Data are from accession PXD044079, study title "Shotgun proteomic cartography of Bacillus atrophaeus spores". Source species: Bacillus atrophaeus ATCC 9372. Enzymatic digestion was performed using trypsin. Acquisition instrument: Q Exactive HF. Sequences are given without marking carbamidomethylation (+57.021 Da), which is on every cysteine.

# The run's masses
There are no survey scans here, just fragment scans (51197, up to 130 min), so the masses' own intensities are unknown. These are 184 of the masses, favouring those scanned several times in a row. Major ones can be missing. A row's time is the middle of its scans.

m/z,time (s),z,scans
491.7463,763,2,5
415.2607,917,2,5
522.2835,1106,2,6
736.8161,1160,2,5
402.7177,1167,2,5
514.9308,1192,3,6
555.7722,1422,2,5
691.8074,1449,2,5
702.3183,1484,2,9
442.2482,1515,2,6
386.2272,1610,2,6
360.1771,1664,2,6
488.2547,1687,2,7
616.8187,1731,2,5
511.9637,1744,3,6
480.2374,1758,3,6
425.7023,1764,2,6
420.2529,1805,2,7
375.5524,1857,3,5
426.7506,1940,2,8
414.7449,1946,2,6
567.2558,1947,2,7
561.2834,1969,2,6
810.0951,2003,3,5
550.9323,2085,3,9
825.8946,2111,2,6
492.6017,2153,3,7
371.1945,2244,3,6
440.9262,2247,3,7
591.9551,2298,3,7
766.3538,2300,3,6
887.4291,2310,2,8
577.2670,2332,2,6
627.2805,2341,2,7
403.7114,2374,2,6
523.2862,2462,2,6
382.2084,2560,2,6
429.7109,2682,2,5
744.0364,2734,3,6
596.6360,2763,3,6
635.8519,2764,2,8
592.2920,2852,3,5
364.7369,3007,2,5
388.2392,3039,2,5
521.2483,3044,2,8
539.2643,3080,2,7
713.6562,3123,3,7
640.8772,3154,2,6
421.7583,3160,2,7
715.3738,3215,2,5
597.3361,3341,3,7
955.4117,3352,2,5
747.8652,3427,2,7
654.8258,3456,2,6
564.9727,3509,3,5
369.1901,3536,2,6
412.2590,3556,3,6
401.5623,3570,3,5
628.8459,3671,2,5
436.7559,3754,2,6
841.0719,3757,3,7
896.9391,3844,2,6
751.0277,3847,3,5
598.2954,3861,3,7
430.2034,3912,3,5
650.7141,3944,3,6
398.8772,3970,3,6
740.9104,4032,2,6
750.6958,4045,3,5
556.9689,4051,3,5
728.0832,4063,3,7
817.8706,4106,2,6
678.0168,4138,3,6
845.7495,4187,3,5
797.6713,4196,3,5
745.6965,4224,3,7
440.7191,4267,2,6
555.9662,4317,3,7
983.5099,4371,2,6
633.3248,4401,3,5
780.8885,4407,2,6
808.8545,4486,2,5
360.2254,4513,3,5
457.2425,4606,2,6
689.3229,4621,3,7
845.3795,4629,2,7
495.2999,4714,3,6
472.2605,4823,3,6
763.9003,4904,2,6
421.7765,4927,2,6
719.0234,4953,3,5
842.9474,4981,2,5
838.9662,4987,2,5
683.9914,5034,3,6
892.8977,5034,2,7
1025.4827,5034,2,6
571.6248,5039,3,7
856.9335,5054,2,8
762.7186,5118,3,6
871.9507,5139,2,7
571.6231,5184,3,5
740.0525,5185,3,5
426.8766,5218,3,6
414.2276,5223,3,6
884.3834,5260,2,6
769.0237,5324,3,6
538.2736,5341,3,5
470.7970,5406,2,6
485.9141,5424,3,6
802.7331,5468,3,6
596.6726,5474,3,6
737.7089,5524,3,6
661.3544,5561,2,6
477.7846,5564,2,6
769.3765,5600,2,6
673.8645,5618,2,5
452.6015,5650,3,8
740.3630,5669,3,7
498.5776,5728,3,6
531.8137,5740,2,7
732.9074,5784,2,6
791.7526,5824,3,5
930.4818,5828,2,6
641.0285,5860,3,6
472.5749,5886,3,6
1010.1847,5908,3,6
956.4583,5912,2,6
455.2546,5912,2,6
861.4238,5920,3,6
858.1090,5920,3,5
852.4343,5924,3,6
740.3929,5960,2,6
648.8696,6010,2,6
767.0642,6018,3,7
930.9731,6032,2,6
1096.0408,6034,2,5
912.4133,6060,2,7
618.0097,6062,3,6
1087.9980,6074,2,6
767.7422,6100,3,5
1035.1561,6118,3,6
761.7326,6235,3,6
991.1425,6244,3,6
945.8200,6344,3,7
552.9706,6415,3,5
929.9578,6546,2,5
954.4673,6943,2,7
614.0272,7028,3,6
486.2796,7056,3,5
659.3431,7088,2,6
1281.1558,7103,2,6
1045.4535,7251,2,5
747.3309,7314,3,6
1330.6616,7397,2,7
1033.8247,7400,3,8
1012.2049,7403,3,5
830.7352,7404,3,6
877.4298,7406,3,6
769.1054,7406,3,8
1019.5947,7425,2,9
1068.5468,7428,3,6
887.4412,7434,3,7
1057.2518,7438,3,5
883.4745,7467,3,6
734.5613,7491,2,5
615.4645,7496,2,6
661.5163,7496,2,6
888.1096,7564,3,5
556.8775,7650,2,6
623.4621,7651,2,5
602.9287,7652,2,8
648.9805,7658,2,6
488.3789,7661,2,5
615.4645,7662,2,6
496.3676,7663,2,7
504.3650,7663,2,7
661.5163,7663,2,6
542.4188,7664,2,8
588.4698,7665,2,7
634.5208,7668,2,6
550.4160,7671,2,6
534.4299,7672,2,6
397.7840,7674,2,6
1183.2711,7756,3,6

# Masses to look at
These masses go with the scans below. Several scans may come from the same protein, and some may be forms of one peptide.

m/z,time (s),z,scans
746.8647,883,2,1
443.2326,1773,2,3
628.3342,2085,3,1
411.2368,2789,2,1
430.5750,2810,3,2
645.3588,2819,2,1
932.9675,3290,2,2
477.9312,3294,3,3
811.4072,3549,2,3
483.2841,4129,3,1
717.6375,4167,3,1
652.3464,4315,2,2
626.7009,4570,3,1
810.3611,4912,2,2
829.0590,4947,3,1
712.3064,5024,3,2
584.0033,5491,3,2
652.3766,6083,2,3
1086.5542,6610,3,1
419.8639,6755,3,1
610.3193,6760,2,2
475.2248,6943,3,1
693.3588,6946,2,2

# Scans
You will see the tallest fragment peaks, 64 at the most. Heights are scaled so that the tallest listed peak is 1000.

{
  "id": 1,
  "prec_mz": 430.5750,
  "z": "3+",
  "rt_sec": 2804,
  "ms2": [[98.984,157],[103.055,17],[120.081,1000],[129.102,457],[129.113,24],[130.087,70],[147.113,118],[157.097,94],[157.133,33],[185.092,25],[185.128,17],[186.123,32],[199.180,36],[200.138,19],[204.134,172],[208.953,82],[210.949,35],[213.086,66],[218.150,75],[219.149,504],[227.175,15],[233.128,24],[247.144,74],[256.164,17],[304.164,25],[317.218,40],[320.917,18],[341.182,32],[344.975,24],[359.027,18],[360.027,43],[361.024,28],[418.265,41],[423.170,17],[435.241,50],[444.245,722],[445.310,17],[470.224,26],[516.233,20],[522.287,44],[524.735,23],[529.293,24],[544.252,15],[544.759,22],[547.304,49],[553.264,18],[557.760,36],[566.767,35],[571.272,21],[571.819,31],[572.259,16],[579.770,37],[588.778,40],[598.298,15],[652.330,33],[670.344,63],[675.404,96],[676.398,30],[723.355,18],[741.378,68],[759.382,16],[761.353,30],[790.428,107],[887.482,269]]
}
Possible sequences:
#1 FVGVPDKETVAK (prob. 99%)
Source protein: Multifunctional fusion protein (secD, A0ABN3ZG29)
Explained peaks:
  120.081 imm. F
  129.102 y1-H2O
  130.087 y1-NH3
  147.113 y1
  157.097 int. VG
  185.092 int. PD-CO
  200.138 y2-H2O
  213.086 int. PD
  218.150 y2
  219.149 a2
  247.144 b2
  256.164 int. VGV
  304.164 b3
  317.218 y3
  341.182 int. PDK
  418.265 y4
  435.241 y8-H2O(2+)
  444.245 y8(2+)
  470.224 int. PDKE
  522.287 y10(2+)
  529.293 y5-H2O
  547.304 y5
  571.272 int. PDKET
  571.819 y11(2+)
  670.344 int. PDKETV
  675.404 y6
  790.428 y7
  887.482 y8

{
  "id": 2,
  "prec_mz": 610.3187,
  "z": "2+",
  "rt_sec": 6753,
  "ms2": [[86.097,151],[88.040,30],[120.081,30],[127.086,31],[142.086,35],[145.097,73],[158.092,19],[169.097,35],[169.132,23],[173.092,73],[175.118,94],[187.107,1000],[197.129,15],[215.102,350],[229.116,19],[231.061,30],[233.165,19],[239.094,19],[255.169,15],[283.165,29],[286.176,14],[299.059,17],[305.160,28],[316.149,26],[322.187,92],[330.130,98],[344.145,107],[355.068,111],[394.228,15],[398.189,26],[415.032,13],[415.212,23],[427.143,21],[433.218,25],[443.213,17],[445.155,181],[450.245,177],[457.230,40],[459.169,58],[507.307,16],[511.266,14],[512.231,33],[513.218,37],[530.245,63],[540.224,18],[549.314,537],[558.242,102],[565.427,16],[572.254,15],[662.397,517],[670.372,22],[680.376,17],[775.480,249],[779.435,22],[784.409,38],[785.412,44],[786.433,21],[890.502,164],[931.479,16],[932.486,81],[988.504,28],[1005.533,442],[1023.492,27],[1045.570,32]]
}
Possible sequences:
#1 DVDDLIVQFR (prob. 99%)
Source protein: Hydrolase (BATR1942_03085, A0ABN3Z6U3)
Explained peaks:
  86.097 imm. L/I
  88.040 a1
  120.081 imm. F
  158.092 y1-NH3
  175.118 y1
  187.107 a2
  215.102 b2
  229.116 int. DL
  231.061 int. DD
  305.160 y2-NH3
  322.187 y2
  330.130 b3
  344.145 int. DDL
  427.143 b4-H2O
  433.218 y3-NH3
  443.213 int. VDDL
  445.155 b4
  450.245 y3
  457.230 int. DDLI
  530.245 a5
  540.224 b5-H2O
  549.314 y4
  558.242 b5
  662.397 y5
  775.480 y6
  890.502 y7
  988.504 y8-NH3
  1005.533 y8

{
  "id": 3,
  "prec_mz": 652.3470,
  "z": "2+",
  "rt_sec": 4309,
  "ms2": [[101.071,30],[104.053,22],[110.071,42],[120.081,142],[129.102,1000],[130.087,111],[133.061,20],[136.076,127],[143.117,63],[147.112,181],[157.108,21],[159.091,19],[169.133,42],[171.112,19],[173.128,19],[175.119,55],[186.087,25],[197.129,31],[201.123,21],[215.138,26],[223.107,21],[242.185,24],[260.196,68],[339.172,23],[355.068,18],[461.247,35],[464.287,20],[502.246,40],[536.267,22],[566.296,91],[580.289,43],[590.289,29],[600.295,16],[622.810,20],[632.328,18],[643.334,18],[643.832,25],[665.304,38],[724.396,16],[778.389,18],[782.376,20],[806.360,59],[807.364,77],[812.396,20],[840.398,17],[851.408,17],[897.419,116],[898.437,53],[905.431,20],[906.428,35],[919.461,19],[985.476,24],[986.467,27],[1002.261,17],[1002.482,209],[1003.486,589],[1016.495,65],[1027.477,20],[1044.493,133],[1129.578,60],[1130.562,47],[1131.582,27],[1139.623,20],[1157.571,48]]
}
Possible sequences:
#1 RPYYPYGFLK (prob. 99%)
Source protein: Hydrolase (BATR1942_03085, A0ABN3Z6U3)
Explained peaks:
  120.081 imm. F
  129.102 y1-H2O
  130.087 y1-NH3
  136.076 imm. Y
  147.112 y1
  242.185 y2-H2O
  260.196 y2
  339.172 b5(2+)
  464.287 y4
  580.289 b4
  643.334 parent-H2O(2+)
  643.832 parent-NH3(2+)
  724.396 y6
  840.398 b6
  897.419 b7
  1016.495 a8
  1027.477 b8-NH3
  1044.493 b8
  1129.578 a9
  1130.562 y9-NH3
  1157.571 b9

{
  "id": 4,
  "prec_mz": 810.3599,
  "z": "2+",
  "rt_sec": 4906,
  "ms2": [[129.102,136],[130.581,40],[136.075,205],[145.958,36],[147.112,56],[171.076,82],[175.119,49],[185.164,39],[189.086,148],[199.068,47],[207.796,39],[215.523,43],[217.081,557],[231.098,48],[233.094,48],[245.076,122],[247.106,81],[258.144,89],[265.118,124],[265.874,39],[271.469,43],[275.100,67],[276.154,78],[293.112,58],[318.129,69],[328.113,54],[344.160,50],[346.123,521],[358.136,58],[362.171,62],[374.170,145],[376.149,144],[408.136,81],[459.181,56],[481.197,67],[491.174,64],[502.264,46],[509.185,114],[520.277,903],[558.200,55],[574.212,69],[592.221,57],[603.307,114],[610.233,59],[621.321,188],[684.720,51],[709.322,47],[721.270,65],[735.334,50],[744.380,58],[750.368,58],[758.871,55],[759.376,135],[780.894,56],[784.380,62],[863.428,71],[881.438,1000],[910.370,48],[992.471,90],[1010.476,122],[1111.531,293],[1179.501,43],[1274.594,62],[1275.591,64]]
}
Possible sequences:
#1 TDEYTEPYTPFEK (prob. 99%)
Source protein: Multifunctional fusion protein (secD, A0ABN3ZG29)
Explained peaks:
  129.102 y1-H2O
  136.075 imm. Y
  147.112 y1
  189.086 a2
  199.068 b2-H2O
  217.081 b2
  231.098 int. TE
  245.076 int. DE
  247.106 int. YT-H2O
  258.144 y2-H2O
  265.118 int. YT
  275.100 int. EY-H2O
  276.154 y2
  293.112 int. EY
  318.129 a3
  328.113 b3-H2O
  344.160 int. PYT-H2O
  346.123 b3
  362.171 int. PYT
  374.170 int. PFE
  408.136 int. DEY
  491.174 b4-H2O
  502.264 y4-H2O
  509.185 b4
  520.277 y4
  592.221 b5-H2O
  603.307 y5-H2O
  610.233 b5
  621.321 y5
  721.270 b6-H2O
  735.334 int. PYTPFE
  784.380 y6
  863.428 y7-H2O
  881.438 y7
  992.471 y8-H2O
  1010.476 y8
  1111.531 y9
  1274.594 y10
  1275.591 y10 iso1

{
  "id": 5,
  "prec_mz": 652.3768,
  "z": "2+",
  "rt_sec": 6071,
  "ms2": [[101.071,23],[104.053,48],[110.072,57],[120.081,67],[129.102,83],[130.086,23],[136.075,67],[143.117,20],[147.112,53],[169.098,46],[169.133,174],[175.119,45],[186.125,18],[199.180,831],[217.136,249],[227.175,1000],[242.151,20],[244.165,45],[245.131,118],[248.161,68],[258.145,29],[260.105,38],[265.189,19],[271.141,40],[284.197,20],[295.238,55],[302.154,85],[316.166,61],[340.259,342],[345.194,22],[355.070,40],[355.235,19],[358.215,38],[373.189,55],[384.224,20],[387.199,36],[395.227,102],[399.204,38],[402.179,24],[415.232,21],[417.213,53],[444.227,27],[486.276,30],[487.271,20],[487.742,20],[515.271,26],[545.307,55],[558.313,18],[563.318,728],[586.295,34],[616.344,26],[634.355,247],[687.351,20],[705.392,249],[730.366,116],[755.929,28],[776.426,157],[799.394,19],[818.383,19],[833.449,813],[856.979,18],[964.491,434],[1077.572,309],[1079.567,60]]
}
Possible sequences:
#1 LILMGAAAPAFTK (prob. 99%)
Source protein: Hydrolase (BATR1942_03085, A0ABN3Z6U3)
Explained peaks:
  104.053 imm. M
  120.081 imm. F
  129.102 y1-H2O
  130.086 y1-NH3
  147.112 y1
  169.098 int. AP
  199.180 a2
  217.136 int. LM-CO
  227.175 b2
  245.131 int. LM
  248.161 y2
  260.105 int. MGA
  271.141 int. GAAA
  302.154 int. LMG
  316.166 int. PAF
  340.259 b3
  358.215 int. ILM
  373.189 int. LMGA
  387.199 int. APAF
  395.227 y3
  417.213 int. PAFT
  545.307 y5-H2O
  563.318 y5
  616.344 y6-H2O
  634.355 y6
  705.392 y7
  776.426 y8
  833.449 y9
  964.491 y10
  1077.572 y11

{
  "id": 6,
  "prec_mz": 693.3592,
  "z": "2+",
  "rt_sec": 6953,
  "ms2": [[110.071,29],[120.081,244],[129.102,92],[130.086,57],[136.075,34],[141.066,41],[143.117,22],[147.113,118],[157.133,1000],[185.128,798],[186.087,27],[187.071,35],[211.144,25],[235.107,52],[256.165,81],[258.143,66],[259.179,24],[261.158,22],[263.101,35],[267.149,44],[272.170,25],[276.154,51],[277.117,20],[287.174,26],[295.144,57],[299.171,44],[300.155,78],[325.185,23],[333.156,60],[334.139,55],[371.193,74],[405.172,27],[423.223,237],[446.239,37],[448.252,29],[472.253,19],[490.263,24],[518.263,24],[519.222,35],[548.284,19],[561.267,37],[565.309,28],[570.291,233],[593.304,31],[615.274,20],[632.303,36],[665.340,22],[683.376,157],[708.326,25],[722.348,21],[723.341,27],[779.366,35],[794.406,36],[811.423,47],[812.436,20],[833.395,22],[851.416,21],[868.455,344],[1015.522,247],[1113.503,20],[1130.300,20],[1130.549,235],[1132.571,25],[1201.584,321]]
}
Possible sequences:
#1 ALADFGQLFFEK (prob. 99%)
Source protein: Hydrolase (BATR1942_03085, A0ABN3Z6U3)
Explained peaks:
  120.081 imm. F
  129.102 y1-H2O
  130.086 y1-NH3
  147.113 y1
  157.133 a2
  185.128 b2
  186.087 int. GQ
  187.071 int. AD
  235.107 int. DF-CO
  256.165 b3
  258.143 y2-H2O
  261.158 int. LF
  263.101 int. DF
  267.149 int. FF-CO
  276.154 y2
  277.117 int. FE
  295.144 int. FF
  299.171 int. GQL
  300.155 int. LAD
  333.156 int. FGQ
  334.139 int. ADF
  371.193 b4
  423.223 y3
  446.239 int. FGQL
  490.263 a5
  518.263 b5
  570.291 y4
  683.376 y5
  794.406 y6-NH3
  868.455 y7
  1015.522 y8
  1130.549 y9
  1201.584 y10

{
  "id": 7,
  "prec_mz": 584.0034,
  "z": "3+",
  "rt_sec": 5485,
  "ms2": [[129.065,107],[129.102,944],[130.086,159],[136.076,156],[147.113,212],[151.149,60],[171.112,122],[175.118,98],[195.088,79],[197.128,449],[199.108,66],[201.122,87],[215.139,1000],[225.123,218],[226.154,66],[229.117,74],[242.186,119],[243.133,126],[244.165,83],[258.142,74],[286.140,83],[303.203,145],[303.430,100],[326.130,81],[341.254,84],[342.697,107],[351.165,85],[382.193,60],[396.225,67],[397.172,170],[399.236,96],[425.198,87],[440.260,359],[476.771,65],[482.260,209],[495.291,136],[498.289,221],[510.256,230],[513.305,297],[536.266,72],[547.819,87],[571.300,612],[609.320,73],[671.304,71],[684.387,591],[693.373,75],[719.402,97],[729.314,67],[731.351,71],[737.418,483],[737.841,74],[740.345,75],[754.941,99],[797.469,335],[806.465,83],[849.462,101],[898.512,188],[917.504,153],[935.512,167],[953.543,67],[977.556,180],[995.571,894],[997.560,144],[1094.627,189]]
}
Possible sequences:
#1 ELGDIKVPTLIMHGVK (prob. 99%)
Source protein: Hydrolase (BATR1942_03085, A0ABN3Z6U3)
Explained peaks:
  129.102 y1-H2O
  130.086 y1-NH3
  147.113 y1
  171.112 int. LG
  195.088 int. HG
  197.128 int. VP
  199.108 int. PT
  201.122 int. DI-CO
  215.139 a2
  225.123 b2-H2O
  229.117 int. DI
  242.186 int. IK
  243.133 b2
  286.140 int. LGD
  303.203 y3
  326.130 int. MHG
  341.254 int. IKV
  342.697 y6(2+)
  382.193 int. IMH
  397.172 b4-H2O
  399.236 y7(2+)
  425.198 int. MHGV
  440.260 y4
  498.289 y9(2+)
  510.256 b5-H2O
  547.819 y10(2+)
  571.300 y5
  684.387 y6
  693.373 int. PTLIMH
  737.418 b7-H2O
  797.469 y7
  898.512 y8
  935.512 b9-H2O
  977.556 y9-H2O
  995.571 y9
  1094.627 y10

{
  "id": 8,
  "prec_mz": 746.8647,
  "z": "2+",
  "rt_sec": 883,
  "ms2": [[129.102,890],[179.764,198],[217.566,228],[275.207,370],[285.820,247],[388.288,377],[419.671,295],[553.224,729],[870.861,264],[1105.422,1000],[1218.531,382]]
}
Possible sequences:
#1 YMSRHDEADIKK (prob. 60%)
Source protein: Hydrolase (BATR1942_03085, A0ABN3Z6U3), if the peptide is right
Explained peaks:
  129.102 y1-H2O
  275.207 y2
  388.288 y3
  553.224 b9(2+)
  1105.422 b9
  1218.531 b10

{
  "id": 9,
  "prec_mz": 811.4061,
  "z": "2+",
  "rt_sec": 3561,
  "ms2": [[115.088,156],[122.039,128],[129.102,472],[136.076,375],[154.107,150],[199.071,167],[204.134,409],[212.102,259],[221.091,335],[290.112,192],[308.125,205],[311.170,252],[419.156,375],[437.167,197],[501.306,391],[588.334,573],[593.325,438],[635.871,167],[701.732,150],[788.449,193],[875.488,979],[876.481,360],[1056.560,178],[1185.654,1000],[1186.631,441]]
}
Possible sequences:
#1 YGSEPNVSTVSPTVGK (prob. 99%)
Source protein: Multifunctional fusion protein (secD, A0ABN3ZG29)
Explained peaks:
  129.102 y1-H2O
  136.076 imm. Y
  204.134 y2
  212.102 int. PN
  221.091 b2
  290.112 b3-H2O
  308.125 b3
  311.170 int. PNV
  419.156 b4-H2O
  437.167 b4
  501.306 y5
  588.334 y6
  593.325 y12(2+)
  788.449 y8
  875.488 y9
  1185.654 y12

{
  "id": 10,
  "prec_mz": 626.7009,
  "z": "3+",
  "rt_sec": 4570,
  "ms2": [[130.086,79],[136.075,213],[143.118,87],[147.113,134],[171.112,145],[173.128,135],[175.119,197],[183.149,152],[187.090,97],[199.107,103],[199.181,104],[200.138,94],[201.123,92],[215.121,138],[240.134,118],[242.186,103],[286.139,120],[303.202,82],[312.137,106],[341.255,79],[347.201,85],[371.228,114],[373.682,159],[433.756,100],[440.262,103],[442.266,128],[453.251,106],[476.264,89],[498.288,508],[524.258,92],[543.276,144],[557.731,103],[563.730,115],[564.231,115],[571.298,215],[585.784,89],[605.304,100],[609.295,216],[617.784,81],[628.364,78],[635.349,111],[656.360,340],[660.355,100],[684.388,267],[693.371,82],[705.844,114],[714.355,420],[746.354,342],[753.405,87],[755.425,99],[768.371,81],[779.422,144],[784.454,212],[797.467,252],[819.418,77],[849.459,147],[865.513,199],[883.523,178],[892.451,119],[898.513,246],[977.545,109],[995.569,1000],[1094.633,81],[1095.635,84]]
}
Against scan 7, this peptide measures about 128.09 Da heavier. Recurring here: that scan's y4, y5, y6, y7, y8, y9, y9(2+) and y10. Moved by the same mass: scan 7's b2 to 371.228 (b3 here).
Possible sequences:
#1 KELGDIKVPTLIMHGVK (prob. 99%)
Source protein: Hydrolase (BATR1942_03085, A0ABN3Z6U3)
Explained peaks:
  130.086 y1-NH3
  143.118 int. LG-CO
  147.113 y1
  171.112 int. LG
  199.107 int. PT
  240.134 b2-H2O
  242.186 int. IK
  286.139 int. LGD
  303.202 y3
  341.255 int. IKV
  371.228 b3
  433.756 b8-NH3(2+)
  440.262 y4
  442.266 b8(2+)
  498.288 y9(2+)
  543.276 b5
  571.298 y5
  628.364 a6
  656.360 b6
  684.388 y6
  693.371 int. PTLIMH
  784.454 b7
  797.467 y7
  865.513 b8-H2O
  883.523 b8
  898.513 y8
  995.569 y9
  1094.633 y10
  1095.635 y10 iso1

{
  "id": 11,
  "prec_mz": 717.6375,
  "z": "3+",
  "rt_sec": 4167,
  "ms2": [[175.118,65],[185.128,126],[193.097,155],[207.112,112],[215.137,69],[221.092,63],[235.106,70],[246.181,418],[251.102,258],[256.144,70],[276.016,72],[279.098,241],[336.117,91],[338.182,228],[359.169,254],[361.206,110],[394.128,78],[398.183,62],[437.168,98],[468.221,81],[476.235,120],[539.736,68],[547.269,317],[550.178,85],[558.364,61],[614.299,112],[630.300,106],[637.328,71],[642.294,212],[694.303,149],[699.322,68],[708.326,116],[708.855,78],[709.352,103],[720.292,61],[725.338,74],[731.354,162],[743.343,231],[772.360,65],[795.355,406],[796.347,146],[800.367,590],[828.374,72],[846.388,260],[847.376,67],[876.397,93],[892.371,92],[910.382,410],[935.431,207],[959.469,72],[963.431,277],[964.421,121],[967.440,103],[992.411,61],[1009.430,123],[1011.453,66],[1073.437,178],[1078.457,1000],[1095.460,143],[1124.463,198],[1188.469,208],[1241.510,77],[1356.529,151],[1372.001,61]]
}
Possible sequences:
#1 SDRPWTGYDYDTM(+15.99)ADDVK (prob. 99%)
Source protein: Hydrolase (BATR1942_03085, A0ABN3Z6U3)
Explained peaks:
  193.097 int. GY-CO
  221.092 int. GY
  246.181 y2
  251.102 int. YD-CO
  279.098 int. YD
  336.117 int. GYD
  359.169 b3
  361.206 y3
  398.183 y7(2+)
  437.168 int. TGYD
  476.235 y4
  539.736 b9(2+)
  547.269 y5
  614.299 a5
  642.294 b5
  694.303 y6
  720.292 b12-H2O(2+)
  725.338 b6-H2O
  731.354 y7-CH4SO
  743.343 b6
  795.355 y7
  800.367 b7
  846.388 y8-CH4SO
  892.371 y8-H2O
  910.382 y8
  935.431 a8
  963.431 b8
  1073.437 y9
  1078.457 b9
  1188.469 y10
  1241.510 b10
  1356.529 b11

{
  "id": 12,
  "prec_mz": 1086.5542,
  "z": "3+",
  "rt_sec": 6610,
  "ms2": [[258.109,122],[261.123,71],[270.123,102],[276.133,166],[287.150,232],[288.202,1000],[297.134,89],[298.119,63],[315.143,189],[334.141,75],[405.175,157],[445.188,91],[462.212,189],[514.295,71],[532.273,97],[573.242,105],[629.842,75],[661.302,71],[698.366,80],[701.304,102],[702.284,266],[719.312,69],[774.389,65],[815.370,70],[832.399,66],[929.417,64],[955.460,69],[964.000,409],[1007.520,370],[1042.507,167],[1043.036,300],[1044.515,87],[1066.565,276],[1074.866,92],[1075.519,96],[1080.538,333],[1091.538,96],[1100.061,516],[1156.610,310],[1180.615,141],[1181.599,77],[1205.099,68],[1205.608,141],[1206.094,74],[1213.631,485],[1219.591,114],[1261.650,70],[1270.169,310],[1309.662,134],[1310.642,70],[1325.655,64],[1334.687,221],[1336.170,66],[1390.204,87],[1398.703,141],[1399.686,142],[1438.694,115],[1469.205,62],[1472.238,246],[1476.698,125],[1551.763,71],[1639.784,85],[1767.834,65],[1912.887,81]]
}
Possible sequences:
#1 QWFQELNLNASPYGTIHSAIALRDEDLR (prob. 99%)
Source protein: Hydrolase (BATR1942_03085, A0ABN3Z6U3)
Explained peaks:
  258.109 int. QE
  261.123 int. PY
  276.133 int. FQ
  287.150 a2
  288.202 y2
  297.134 b2-H2O
  298.119 b2-NH3
  315.143 b2
  445.188 b3-NH3
  462.212 b3
  532.273 y4
  573.242 b4-NH3
  629.842 y11(2+)
  698.366 y12(2+)
  701.304 b5-H2O
  702.284 b5-NH3
  719.312 b5
  815.370 b6-NH3
  832.399 b6
  929.417 b7-NH3
  964.000 y17(2+)
  1007.520 y18(2+)
  1042.507 b8-NH3
  1043.036 y19(2+)
  1080.538 parent-H2O(3+)
  1091.538 y20-NH3(2+)
  1100.061 y20(2+)
  1156.610 y21(2+)
  1205.099 y22-NH3(2+)
  1205.608 y22-NH3(2+) iso1
  1213.631 y22(2+)
  1219.591 b22-NH3(2+)
  1261.650 y23-NH3(2+)
  1270.169 y23(2+)
  1334.687 y24(2+)
  1390.204 y25-NH3(2+)
  1398.703 y25(2+)
  1472.238 y26(2+)
  1476.698 b26-H2O(2+)
Another precursor seems to contribute: DFAASELEENPAYQYAVVR, charge 2, m/z 1086.51; its peaks: b3 334.141, b4 405.175, y9 1066.565, y10 1180.615, y12 1438.694

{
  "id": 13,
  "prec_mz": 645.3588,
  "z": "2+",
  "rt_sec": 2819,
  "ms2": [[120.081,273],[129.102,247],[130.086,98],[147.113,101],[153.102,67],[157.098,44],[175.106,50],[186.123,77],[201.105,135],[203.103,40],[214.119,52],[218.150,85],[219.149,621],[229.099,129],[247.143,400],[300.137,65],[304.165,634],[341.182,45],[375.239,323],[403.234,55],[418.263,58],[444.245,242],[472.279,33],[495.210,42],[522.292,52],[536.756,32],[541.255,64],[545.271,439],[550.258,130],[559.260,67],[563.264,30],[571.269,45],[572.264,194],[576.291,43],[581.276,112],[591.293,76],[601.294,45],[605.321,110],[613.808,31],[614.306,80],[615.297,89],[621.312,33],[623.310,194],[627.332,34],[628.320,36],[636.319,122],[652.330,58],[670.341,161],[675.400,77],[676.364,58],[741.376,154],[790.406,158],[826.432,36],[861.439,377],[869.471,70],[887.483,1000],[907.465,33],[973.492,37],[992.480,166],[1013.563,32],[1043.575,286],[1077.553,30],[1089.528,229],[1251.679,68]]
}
Same neutral mass as scan 1, in a different charge state and at about the same time. Shared peaks include scan 1's b3, y1, y2, y4, y6, y8, y8(2+) and y10(2+).
Possible sequences:
#1 FVGVPDKETVAK (prob. 99%)
Source protein: Multifunctional fusion protein (secD, A0ABN3ZG29)
Explained peaks:
  120.081 imm. F
  129.102 y1-H2O
  130.086 y1-NH3
  147.113 y1
  157.098 int. VG
  218.150 y2
  219.149 a2
  247.143 b2
  304.165 b3
  341.182 int. PDK
  375.239 a4
  403.234 b4
  418.263 y4
  444.245 y8(2+)
  522.292 y10(2+)
  571.269 int. PDKET
  670.341 int. PDKETV
  675.400 y6
  869.471 y8-H2O
  887.483 y8
  973.492 b9
  1043.575 y10
Another precursor seems to contribute: TTPMANASTIER, charge 2, m/z 646.32; its peaks: b2 203.103, y5 605.321, y6 676.364, y7 790.406, y8 861.439, y9 992.480, y10 1089.528

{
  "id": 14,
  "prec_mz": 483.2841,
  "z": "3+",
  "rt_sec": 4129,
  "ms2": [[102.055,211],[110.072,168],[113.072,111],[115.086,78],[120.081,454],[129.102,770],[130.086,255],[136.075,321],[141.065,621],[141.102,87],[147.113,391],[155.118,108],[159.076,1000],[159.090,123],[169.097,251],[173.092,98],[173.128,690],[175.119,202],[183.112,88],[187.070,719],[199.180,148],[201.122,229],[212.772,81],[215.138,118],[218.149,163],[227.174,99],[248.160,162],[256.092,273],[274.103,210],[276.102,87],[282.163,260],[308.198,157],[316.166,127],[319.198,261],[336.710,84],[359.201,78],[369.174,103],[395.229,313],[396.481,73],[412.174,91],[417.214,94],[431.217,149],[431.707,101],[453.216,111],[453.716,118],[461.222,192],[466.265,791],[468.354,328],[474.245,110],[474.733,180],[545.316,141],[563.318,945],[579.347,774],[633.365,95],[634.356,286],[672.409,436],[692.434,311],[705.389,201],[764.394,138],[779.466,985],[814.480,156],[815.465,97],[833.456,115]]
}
Against scan 5, the neutral mass is about 144.09 Da heavier. Shared peaks include scan 5's y1, y2, y3, y5, y6, y7 and y9.
Possible sequences:
#1 KLILM(+15.99)GAAAPAFTK (prob. 99%)
Source protein: Hydrolase (BATR1942_03085, A0ABN3Z6U3)
Explained peaks:
  120.081 imm. F
  129.102 y1-H2O
  130.086 y1-NH3
  147.113 y1
  248.160 y2
  276.102 int. M(+15.99)GA
  282.163 y5(2+)
  308.198 b5(2+)
  316.166 int. PAF
  336.710 b6(2+)
  395.229 y3
  417.214 int. PAFT
  466.265 y4
  468.354 b4
  563.318 y5
  634.356 y6
  672.409 b6
  705.389 y7
  814.480 b8
  833.456 y9
Another precursor seems to contribute: GESLIFTAK, charge 2, m/z 483.27; its peaks: b2 187.070, y2 218.149, b3 274.103, y3 319.198, y5 579.347, y6 692.434, y7 779.466

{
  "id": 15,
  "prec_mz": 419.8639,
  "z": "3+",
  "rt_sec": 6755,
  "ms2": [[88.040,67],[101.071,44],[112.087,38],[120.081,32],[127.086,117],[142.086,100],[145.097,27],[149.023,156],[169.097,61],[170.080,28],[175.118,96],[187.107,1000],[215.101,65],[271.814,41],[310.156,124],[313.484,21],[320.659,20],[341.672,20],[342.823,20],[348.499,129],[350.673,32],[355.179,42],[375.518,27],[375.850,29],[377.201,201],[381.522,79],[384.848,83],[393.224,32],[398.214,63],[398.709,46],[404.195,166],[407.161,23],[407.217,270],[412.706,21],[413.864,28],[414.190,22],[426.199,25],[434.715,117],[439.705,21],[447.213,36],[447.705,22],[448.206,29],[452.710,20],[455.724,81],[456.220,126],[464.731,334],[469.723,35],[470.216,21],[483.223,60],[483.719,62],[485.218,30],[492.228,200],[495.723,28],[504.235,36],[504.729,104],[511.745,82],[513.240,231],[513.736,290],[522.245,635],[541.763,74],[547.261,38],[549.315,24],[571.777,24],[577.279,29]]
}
Possible sequences: no reliable match

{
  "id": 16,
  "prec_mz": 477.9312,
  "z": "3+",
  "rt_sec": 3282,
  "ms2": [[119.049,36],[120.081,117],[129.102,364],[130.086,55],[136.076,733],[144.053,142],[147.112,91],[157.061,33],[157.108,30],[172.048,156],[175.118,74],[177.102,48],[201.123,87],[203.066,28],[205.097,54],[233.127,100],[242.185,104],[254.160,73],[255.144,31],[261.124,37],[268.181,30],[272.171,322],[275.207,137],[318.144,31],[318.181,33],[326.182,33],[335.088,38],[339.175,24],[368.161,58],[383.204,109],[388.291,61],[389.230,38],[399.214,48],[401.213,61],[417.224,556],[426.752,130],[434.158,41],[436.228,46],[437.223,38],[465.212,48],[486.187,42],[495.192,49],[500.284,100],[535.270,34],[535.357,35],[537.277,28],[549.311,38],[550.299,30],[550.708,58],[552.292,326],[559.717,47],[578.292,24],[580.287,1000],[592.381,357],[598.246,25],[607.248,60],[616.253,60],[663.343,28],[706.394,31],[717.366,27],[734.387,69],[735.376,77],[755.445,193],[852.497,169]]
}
Relative to scan 3, this peptide measures about 128.09 Da heavier. Recurring here: scan 3's b4, b5(2+) and y1. Shifted by that mass: that scan's y2 to 388.291 (y3 here), y4 to 592.381 (y5 here), y6 to 852.497 (y7 here).
Possible sequences:
#1 RPYYPYGFLKK (prob. 99%)
Source protein: Hydrolase (BATR1942_03085, A0ABN3Z6U3)
Explained peaks:
  120.081 imm. F
  129.102 y1-H2O
  130.086 y1-NH3
  136.076 imm. Y
  147.112 y1
  177.102 int. GF-CO
  205.097 int. GF
  233.127 int. PY-CO
  242.185 int. LK
  254.160 b2
  261.124 int. PY
  268.181 y4(2+)
  275.207 y2
  318.144 int. PYG
  318.181 int. GFL
  339.175 b5(2+)
  368.161 int. YGF
  388.291 y3
  389.230 a3
  399.214 b3-H2O
  417.224 b3
  426.752 y7(2+)
  465.212 int. PYGF
  535.357 y4
  552.292 a4
  580.287 b4
  592.381 y5
  706.394 int. PYGFLK
  755.445 y6
  852.497 y7
Another precursor seems to contribute: AHNILM(+15.99)PTFSQR, charge 3, m/z 477.58; its peaks: y1 175.118, b4 436.228, y4 537.277, b5 549.311, y6 735.376

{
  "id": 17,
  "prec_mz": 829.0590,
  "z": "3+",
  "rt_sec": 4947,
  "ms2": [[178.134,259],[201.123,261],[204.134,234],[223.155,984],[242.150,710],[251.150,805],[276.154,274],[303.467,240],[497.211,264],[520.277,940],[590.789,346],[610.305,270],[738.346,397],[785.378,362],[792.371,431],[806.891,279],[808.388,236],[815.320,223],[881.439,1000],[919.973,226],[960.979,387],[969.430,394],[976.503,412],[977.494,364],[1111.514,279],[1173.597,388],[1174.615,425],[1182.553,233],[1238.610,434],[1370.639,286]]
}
Compared with scan 4, the neutral mass is about 865.45 Da heavier. The peaks in common include scan 4's y2, y4, y7 and y9.
Possible sequences:
#1 HIMDIQKTDEYTEPYTPFEK (prob. 90%)
Source protein: Multifunctional fusion protein (secD, A0ABN3ZG29)
Explained peaks:
  223.155 a2
  242.150 int. IQ
  251.150 b2
  276.154 y2
  497.211 b4
  520.277 y4
  610.305 b5
  738.346 b6
  881.439 y7
  1111.514 y9

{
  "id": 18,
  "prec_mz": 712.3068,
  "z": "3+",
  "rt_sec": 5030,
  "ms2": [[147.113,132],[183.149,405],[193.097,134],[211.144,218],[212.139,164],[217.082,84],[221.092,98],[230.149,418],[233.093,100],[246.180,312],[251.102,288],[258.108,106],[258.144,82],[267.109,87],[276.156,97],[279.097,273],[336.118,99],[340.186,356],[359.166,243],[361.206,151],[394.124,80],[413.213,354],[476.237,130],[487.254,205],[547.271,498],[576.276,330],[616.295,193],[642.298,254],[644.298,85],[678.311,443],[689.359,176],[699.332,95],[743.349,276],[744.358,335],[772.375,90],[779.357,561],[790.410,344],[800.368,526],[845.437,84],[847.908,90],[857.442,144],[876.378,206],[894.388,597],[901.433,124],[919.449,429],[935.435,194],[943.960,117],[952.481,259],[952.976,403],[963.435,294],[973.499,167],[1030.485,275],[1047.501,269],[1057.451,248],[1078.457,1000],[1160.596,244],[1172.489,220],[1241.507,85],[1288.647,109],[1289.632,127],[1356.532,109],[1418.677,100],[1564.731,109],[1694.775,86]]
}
Against scan 11, the neutral mass is about 15.99 Da lighter. Recurring here: scan 11's b8, b9, b10, b11, y2, y3, y4 and y5. Moved by the same mass: that scan's y6 to 678.311, y7 to 779.357, y8 to 894.388, y9 to 1057.451, y10 to 1172.489.
Possible sequences:
#1 SDRPWTGYDYDTMADDVK (prob. 99%)
Source protein: Hydrolase (BATR1942_03085, A0ABN3Z6U3)
Explained peaks:
  147.113 y1
  193.097 int. GY-CO
  217.082 int. DT
  221.092 int. GY
  233.093 int. TM
  246.180 y2
  251.102 int. YD-CO
  279.097 int. YD
  336.118 int. GYD
  359.166 b3
  361.206 y3
  394.124 int. DYD
  476.237 y4
  547.271 y5
  642.298 b5
  678.311 y6
  743.349 b6
  772.375 a7
  779.357 y7
  800.368 b7
  876.378 y8-H2O
  894.388 y8
  935.435 a8
  963.435 b8
  1057.451 y9
  1078.457 b9
  1172.489 y10
  1241.507 b10
  1356.532 b11
Another precursor seems to contribute: TKPIEFEQLQETLYHEK, charge 3, m/z 711.70; its peaks: b2 230.149, y2 276.156, y3 413.213, y4 576.276, y5 689.359, y6 790.410, b7 845.437, y7 919.449, b8 973.499, y9 1160.596, y10 1288.647

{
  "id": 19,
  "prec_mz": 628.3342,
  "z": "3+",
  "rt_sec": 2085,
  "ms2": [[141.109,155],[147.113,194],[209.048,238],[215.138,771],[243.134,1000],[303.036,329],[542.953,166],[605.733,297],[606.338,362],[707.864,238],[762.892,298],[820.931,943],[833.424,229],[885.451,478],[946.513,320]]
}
Possible sequences:
#1 IEVQSDHKLTTQQVEK (prob. 90%)
Source protein: Multifunctional fusion protein (secD, A0ABN3ZG29)
Explained peaks:
  147.113 y1
  215.138 a2
  243.134 b2
  606.338 y10(2+)
  762.892 y13-NH3(2+)
  820.931 y14(2+)
  833.424 y7
  885.451 y15(2+)
  946.513 y8

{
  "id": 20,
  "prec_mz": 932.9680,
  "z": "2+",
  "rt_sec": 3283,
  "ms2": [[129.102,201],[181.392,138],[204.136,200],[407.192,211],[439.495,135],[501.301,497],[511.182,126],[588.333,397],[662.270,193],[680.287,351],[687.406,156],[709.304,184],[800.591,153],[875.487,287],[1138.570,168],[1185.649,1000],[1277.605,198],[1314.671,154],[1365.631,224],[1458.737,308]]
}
Compared with scan 9, this peptide measures about 243.12 Da heavier. Recurring here: scan 9's y2, y5, y6, y9 and y12. Shifted by that mass: scan 9's b4 to 680.287 (b6 here).
Possible sequences:
#1 DKYGSEPNVSTVSPTVGK (prob. 90%)
Source protein: Multifunctional fusion protein (secD, A0ABN3ZG29)
Explained peaks:
  129.102 y1-H2O
  204.136 y2
  407.192 b3
  501.301 y5
  588.333 y6
  662.270 b6-H2O
  680.287 b6
  687.406 y7
  875.487 y9
  1185.649 y12
  1277.605 b12
  1314.671 y13
  1458.737 y15

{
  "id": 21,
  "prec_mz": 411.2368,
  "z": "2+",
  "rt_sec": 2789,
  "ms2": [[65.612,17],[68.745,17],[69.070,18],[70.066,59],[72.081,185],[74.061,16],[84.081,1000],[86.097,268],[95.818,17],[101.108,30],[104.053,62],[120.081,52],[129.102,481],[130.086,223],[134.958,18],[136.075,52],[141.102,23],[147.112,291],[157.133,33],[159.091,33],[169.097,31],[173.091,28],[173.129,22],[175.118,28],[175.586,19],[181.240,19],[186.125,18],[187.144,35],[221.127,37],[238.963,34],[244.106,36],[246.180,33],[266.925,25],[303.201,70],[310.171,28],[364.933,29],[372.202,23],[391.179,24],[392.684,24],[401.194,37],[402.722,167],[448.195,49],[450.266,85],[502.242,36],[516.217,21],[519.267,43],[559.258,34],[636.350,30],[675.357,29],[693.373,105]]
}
Possible sequences:
#1 KGWFGVK (prob. 99%)
Source protein: Multifunctional fusion protein (secD, A0ABN3ZG29)
Explained peaks:
  72.081 imm. V
  84.081 imm. K-NH3
  101.108 a1
  120.081 imm. F
  129.102 y1-H2O
  130.086 y1-NH3
  147.112 y1
  159.091 imm. W
  169.097 b2-NH3
  186.125 b2
  246.180 y2
  303.201 y3
  310.171 y5-NH3(2+)
  372.202 b3
  402.722 parent-NH3(2+)
  448.195 int. GWFG
  450.266 y4
  502.242 b4-NH3
  519.267 b4
  559.258 b5-NH3
  636.350 y5
  675.357 b6
  693.373 y6

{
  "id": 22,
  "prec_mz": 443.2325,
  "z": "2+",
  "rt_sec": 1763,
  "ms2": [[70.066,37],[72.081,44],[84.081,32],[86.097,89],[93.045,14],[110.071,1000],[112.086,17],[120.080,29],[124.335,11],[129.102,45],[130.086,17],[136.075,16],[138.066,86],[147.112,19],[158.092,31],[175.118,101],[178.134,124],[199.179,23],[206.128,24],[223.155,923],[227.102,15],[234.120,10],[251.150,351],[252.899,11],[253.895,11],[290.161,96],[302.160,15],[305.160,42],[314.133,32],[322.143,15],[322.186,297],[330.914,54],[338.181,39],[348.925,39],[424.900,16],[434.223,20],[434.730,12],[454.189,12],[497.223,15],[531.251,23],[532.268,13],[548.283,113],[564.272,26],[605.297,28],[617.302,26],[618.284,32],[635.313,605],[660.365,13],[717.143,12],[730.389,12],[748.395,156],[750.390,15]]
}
Possible sequences:
#1 HISPEFR (prob. 99%)
Source protein: Hydrolase (BATR1942_03085, A0ABN3Z6U3)
Explained peaks:
  70.066 imm. P
  86.097 imm. L/I
  110.071 imm. H
  112.086 imm. R-NH3
  120.080 imm. F
  158.092 y1-NH3
  175.118 y1
  223.155 a2
  227.102 int. PE
  251.150 b2
  305.160 y2-NH3
  314.133 int. SPE
  322.186 y2
  338.181 b3
  434.223 parent-H2O(2+)
  531.251 y4-NH3
  548.283 y4
  564.272 b5
  617.302 y5-H2O
  618.284 y5-NH3
  635.313 y5
  730.389 y6-H2O
  748.395 y6

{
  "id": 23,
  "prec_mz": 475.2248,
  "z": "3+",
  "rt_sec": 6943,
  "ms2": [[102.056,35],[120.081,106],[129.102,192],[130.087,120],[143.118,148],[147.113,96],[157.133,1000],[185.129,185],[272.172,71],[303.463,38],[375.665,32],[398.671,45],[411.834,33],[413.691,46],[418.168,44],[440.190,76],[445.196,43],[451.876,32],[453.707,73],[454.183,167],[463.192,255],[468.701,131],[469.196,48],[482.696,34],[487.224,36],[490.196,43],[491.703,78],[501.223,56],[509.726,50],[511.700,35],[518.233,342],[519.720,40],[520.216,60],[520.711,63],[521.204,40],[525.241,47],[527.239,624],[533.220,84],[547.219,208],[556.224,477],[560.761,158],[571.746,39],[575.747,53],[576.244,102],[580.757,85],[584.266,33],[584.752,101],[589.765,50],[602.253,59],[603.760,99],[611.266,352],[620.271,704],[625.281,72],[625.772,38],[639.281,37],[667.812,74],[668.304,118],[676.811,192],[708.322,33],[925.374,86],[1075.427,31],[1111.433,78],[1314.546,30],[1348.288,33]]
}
Possible sequences:
#1 ALADFGQLFFEK + a calcium ion in place of two protons (+37.947 Da) (site open) (prob. 90%)
Source protein: Hydrolase (BATR1942_03085, A0ABN3Z6U3)
Explained peaks:
  120.081 imm. F
  129.102 y1-H2O
  130.087 y1-NH3
  147.113 y1
  157.133 a2
  185.129 b2
  445.196 y7-NH3(2+)
  453.707 y7(2+)
  518.233 y8-H2O(2+)
  527.239 y8(2+)
  575.747 y9-H2O(2+)
  576.244 y9-NH3(2+)
  584.752 y9(2+)
  611.266 y10-H2O(2+)
  620.271 y10(2+)
  667.812 y11-H2O(2+)
  668.304 y11-NH3(2+)
  676.811 y11(2+)

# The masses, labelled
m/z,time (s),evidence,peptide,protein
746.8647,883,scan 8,YMSRHDEADIKK (uncertain),"Hydrolase (A0ABN3Z6U3), if the peptide is right"
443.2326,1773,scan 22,HISPEFR,Hydrolase (A0ABN3Z6U3)
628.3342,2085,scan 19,IEVQSDHKLTTQQVEK,secD
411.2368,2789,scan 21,KGWFGVK,secD
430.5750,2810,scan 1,FVGVPDKETVAK,secD
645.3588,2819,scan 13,FVGVPDKETVAK,secD
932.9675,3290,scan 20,DKYGSEPNVSTVSPTVGK,secD
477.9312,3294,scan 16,RPYYPYGFLKK,Hydrolase (A0ABN3Z6U3)
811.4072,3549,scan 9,YGSEPNVSTVSPTVGK,secD
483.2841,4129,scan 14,KLILM(+15.99)GAAAPAFTK,Hydrolase (A0ABN3Z6U3)
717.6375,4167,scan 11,SDRPWTGYDYDTM(+15.99)ADDVK,Hydrolase (A0ABN3Z6U3)
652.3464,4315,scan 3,RPYYPYGFLK,Hydrolase (A0ABN3Z6U3)
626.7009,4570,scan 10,KELGDIKVPTLIMHGVK,Hydrolase (A0ABN3Z6U3)
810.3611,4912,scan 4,TDEYTEPYTPFEK,secD
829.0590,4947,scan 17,HIMDIQKTDEYTEPYTPFEK,secD
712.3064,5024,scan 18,SDRPWTGYDYDTMADDVK,Hydrolase (A0ABN3Z6U3)
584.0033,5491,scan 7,ELGDIKVPTLIMHGVK,Hydrolase (A0ABN3Z6U3)
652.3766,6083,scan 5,LILMGAAAPAFTK,Hydrolase (A0ABN3Z6U3)
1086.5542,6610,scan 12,QWFQELNLNASPYGTIHSAIALRDEDLR,Hydrolase (A0ABN3Z6U3)
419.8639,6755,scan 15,no label,-
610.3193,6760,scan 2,DVDDLIVQFR,Hydrolase (A0ABN3Z6U3)
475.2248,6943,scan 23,"ALADFGQLFFEK and a calcium ion in place of two protons (+37.947 Da), position not fixed by the fragments",Hydrolase (A0ABN3Z6U3)
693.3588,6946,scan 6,ALADFGQLFFEK,Hydrolase (A0ABN3Z6U3)

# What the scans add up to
- Scans 1, 4, 9, 13, 17, 19, 20 and 21: 7 peptides of Multifunctional fusion protein (secD, A0ABN3ZG29). These scans cover residues 418-424, 427-446, 488-503, 529-540 and 547-564 of its 739 residues.
- Scans 2, 3, 5, 6, 7, 10, 11, 12, 14, 16, 18, 22 and 23: 11 peptides of Hydrolase (BATR1942_03085, A0ABN3Z6U3). These scans cover residues 62-79, 116-150 and 156-219 of its 267 residues. Scan 8 may belong here too.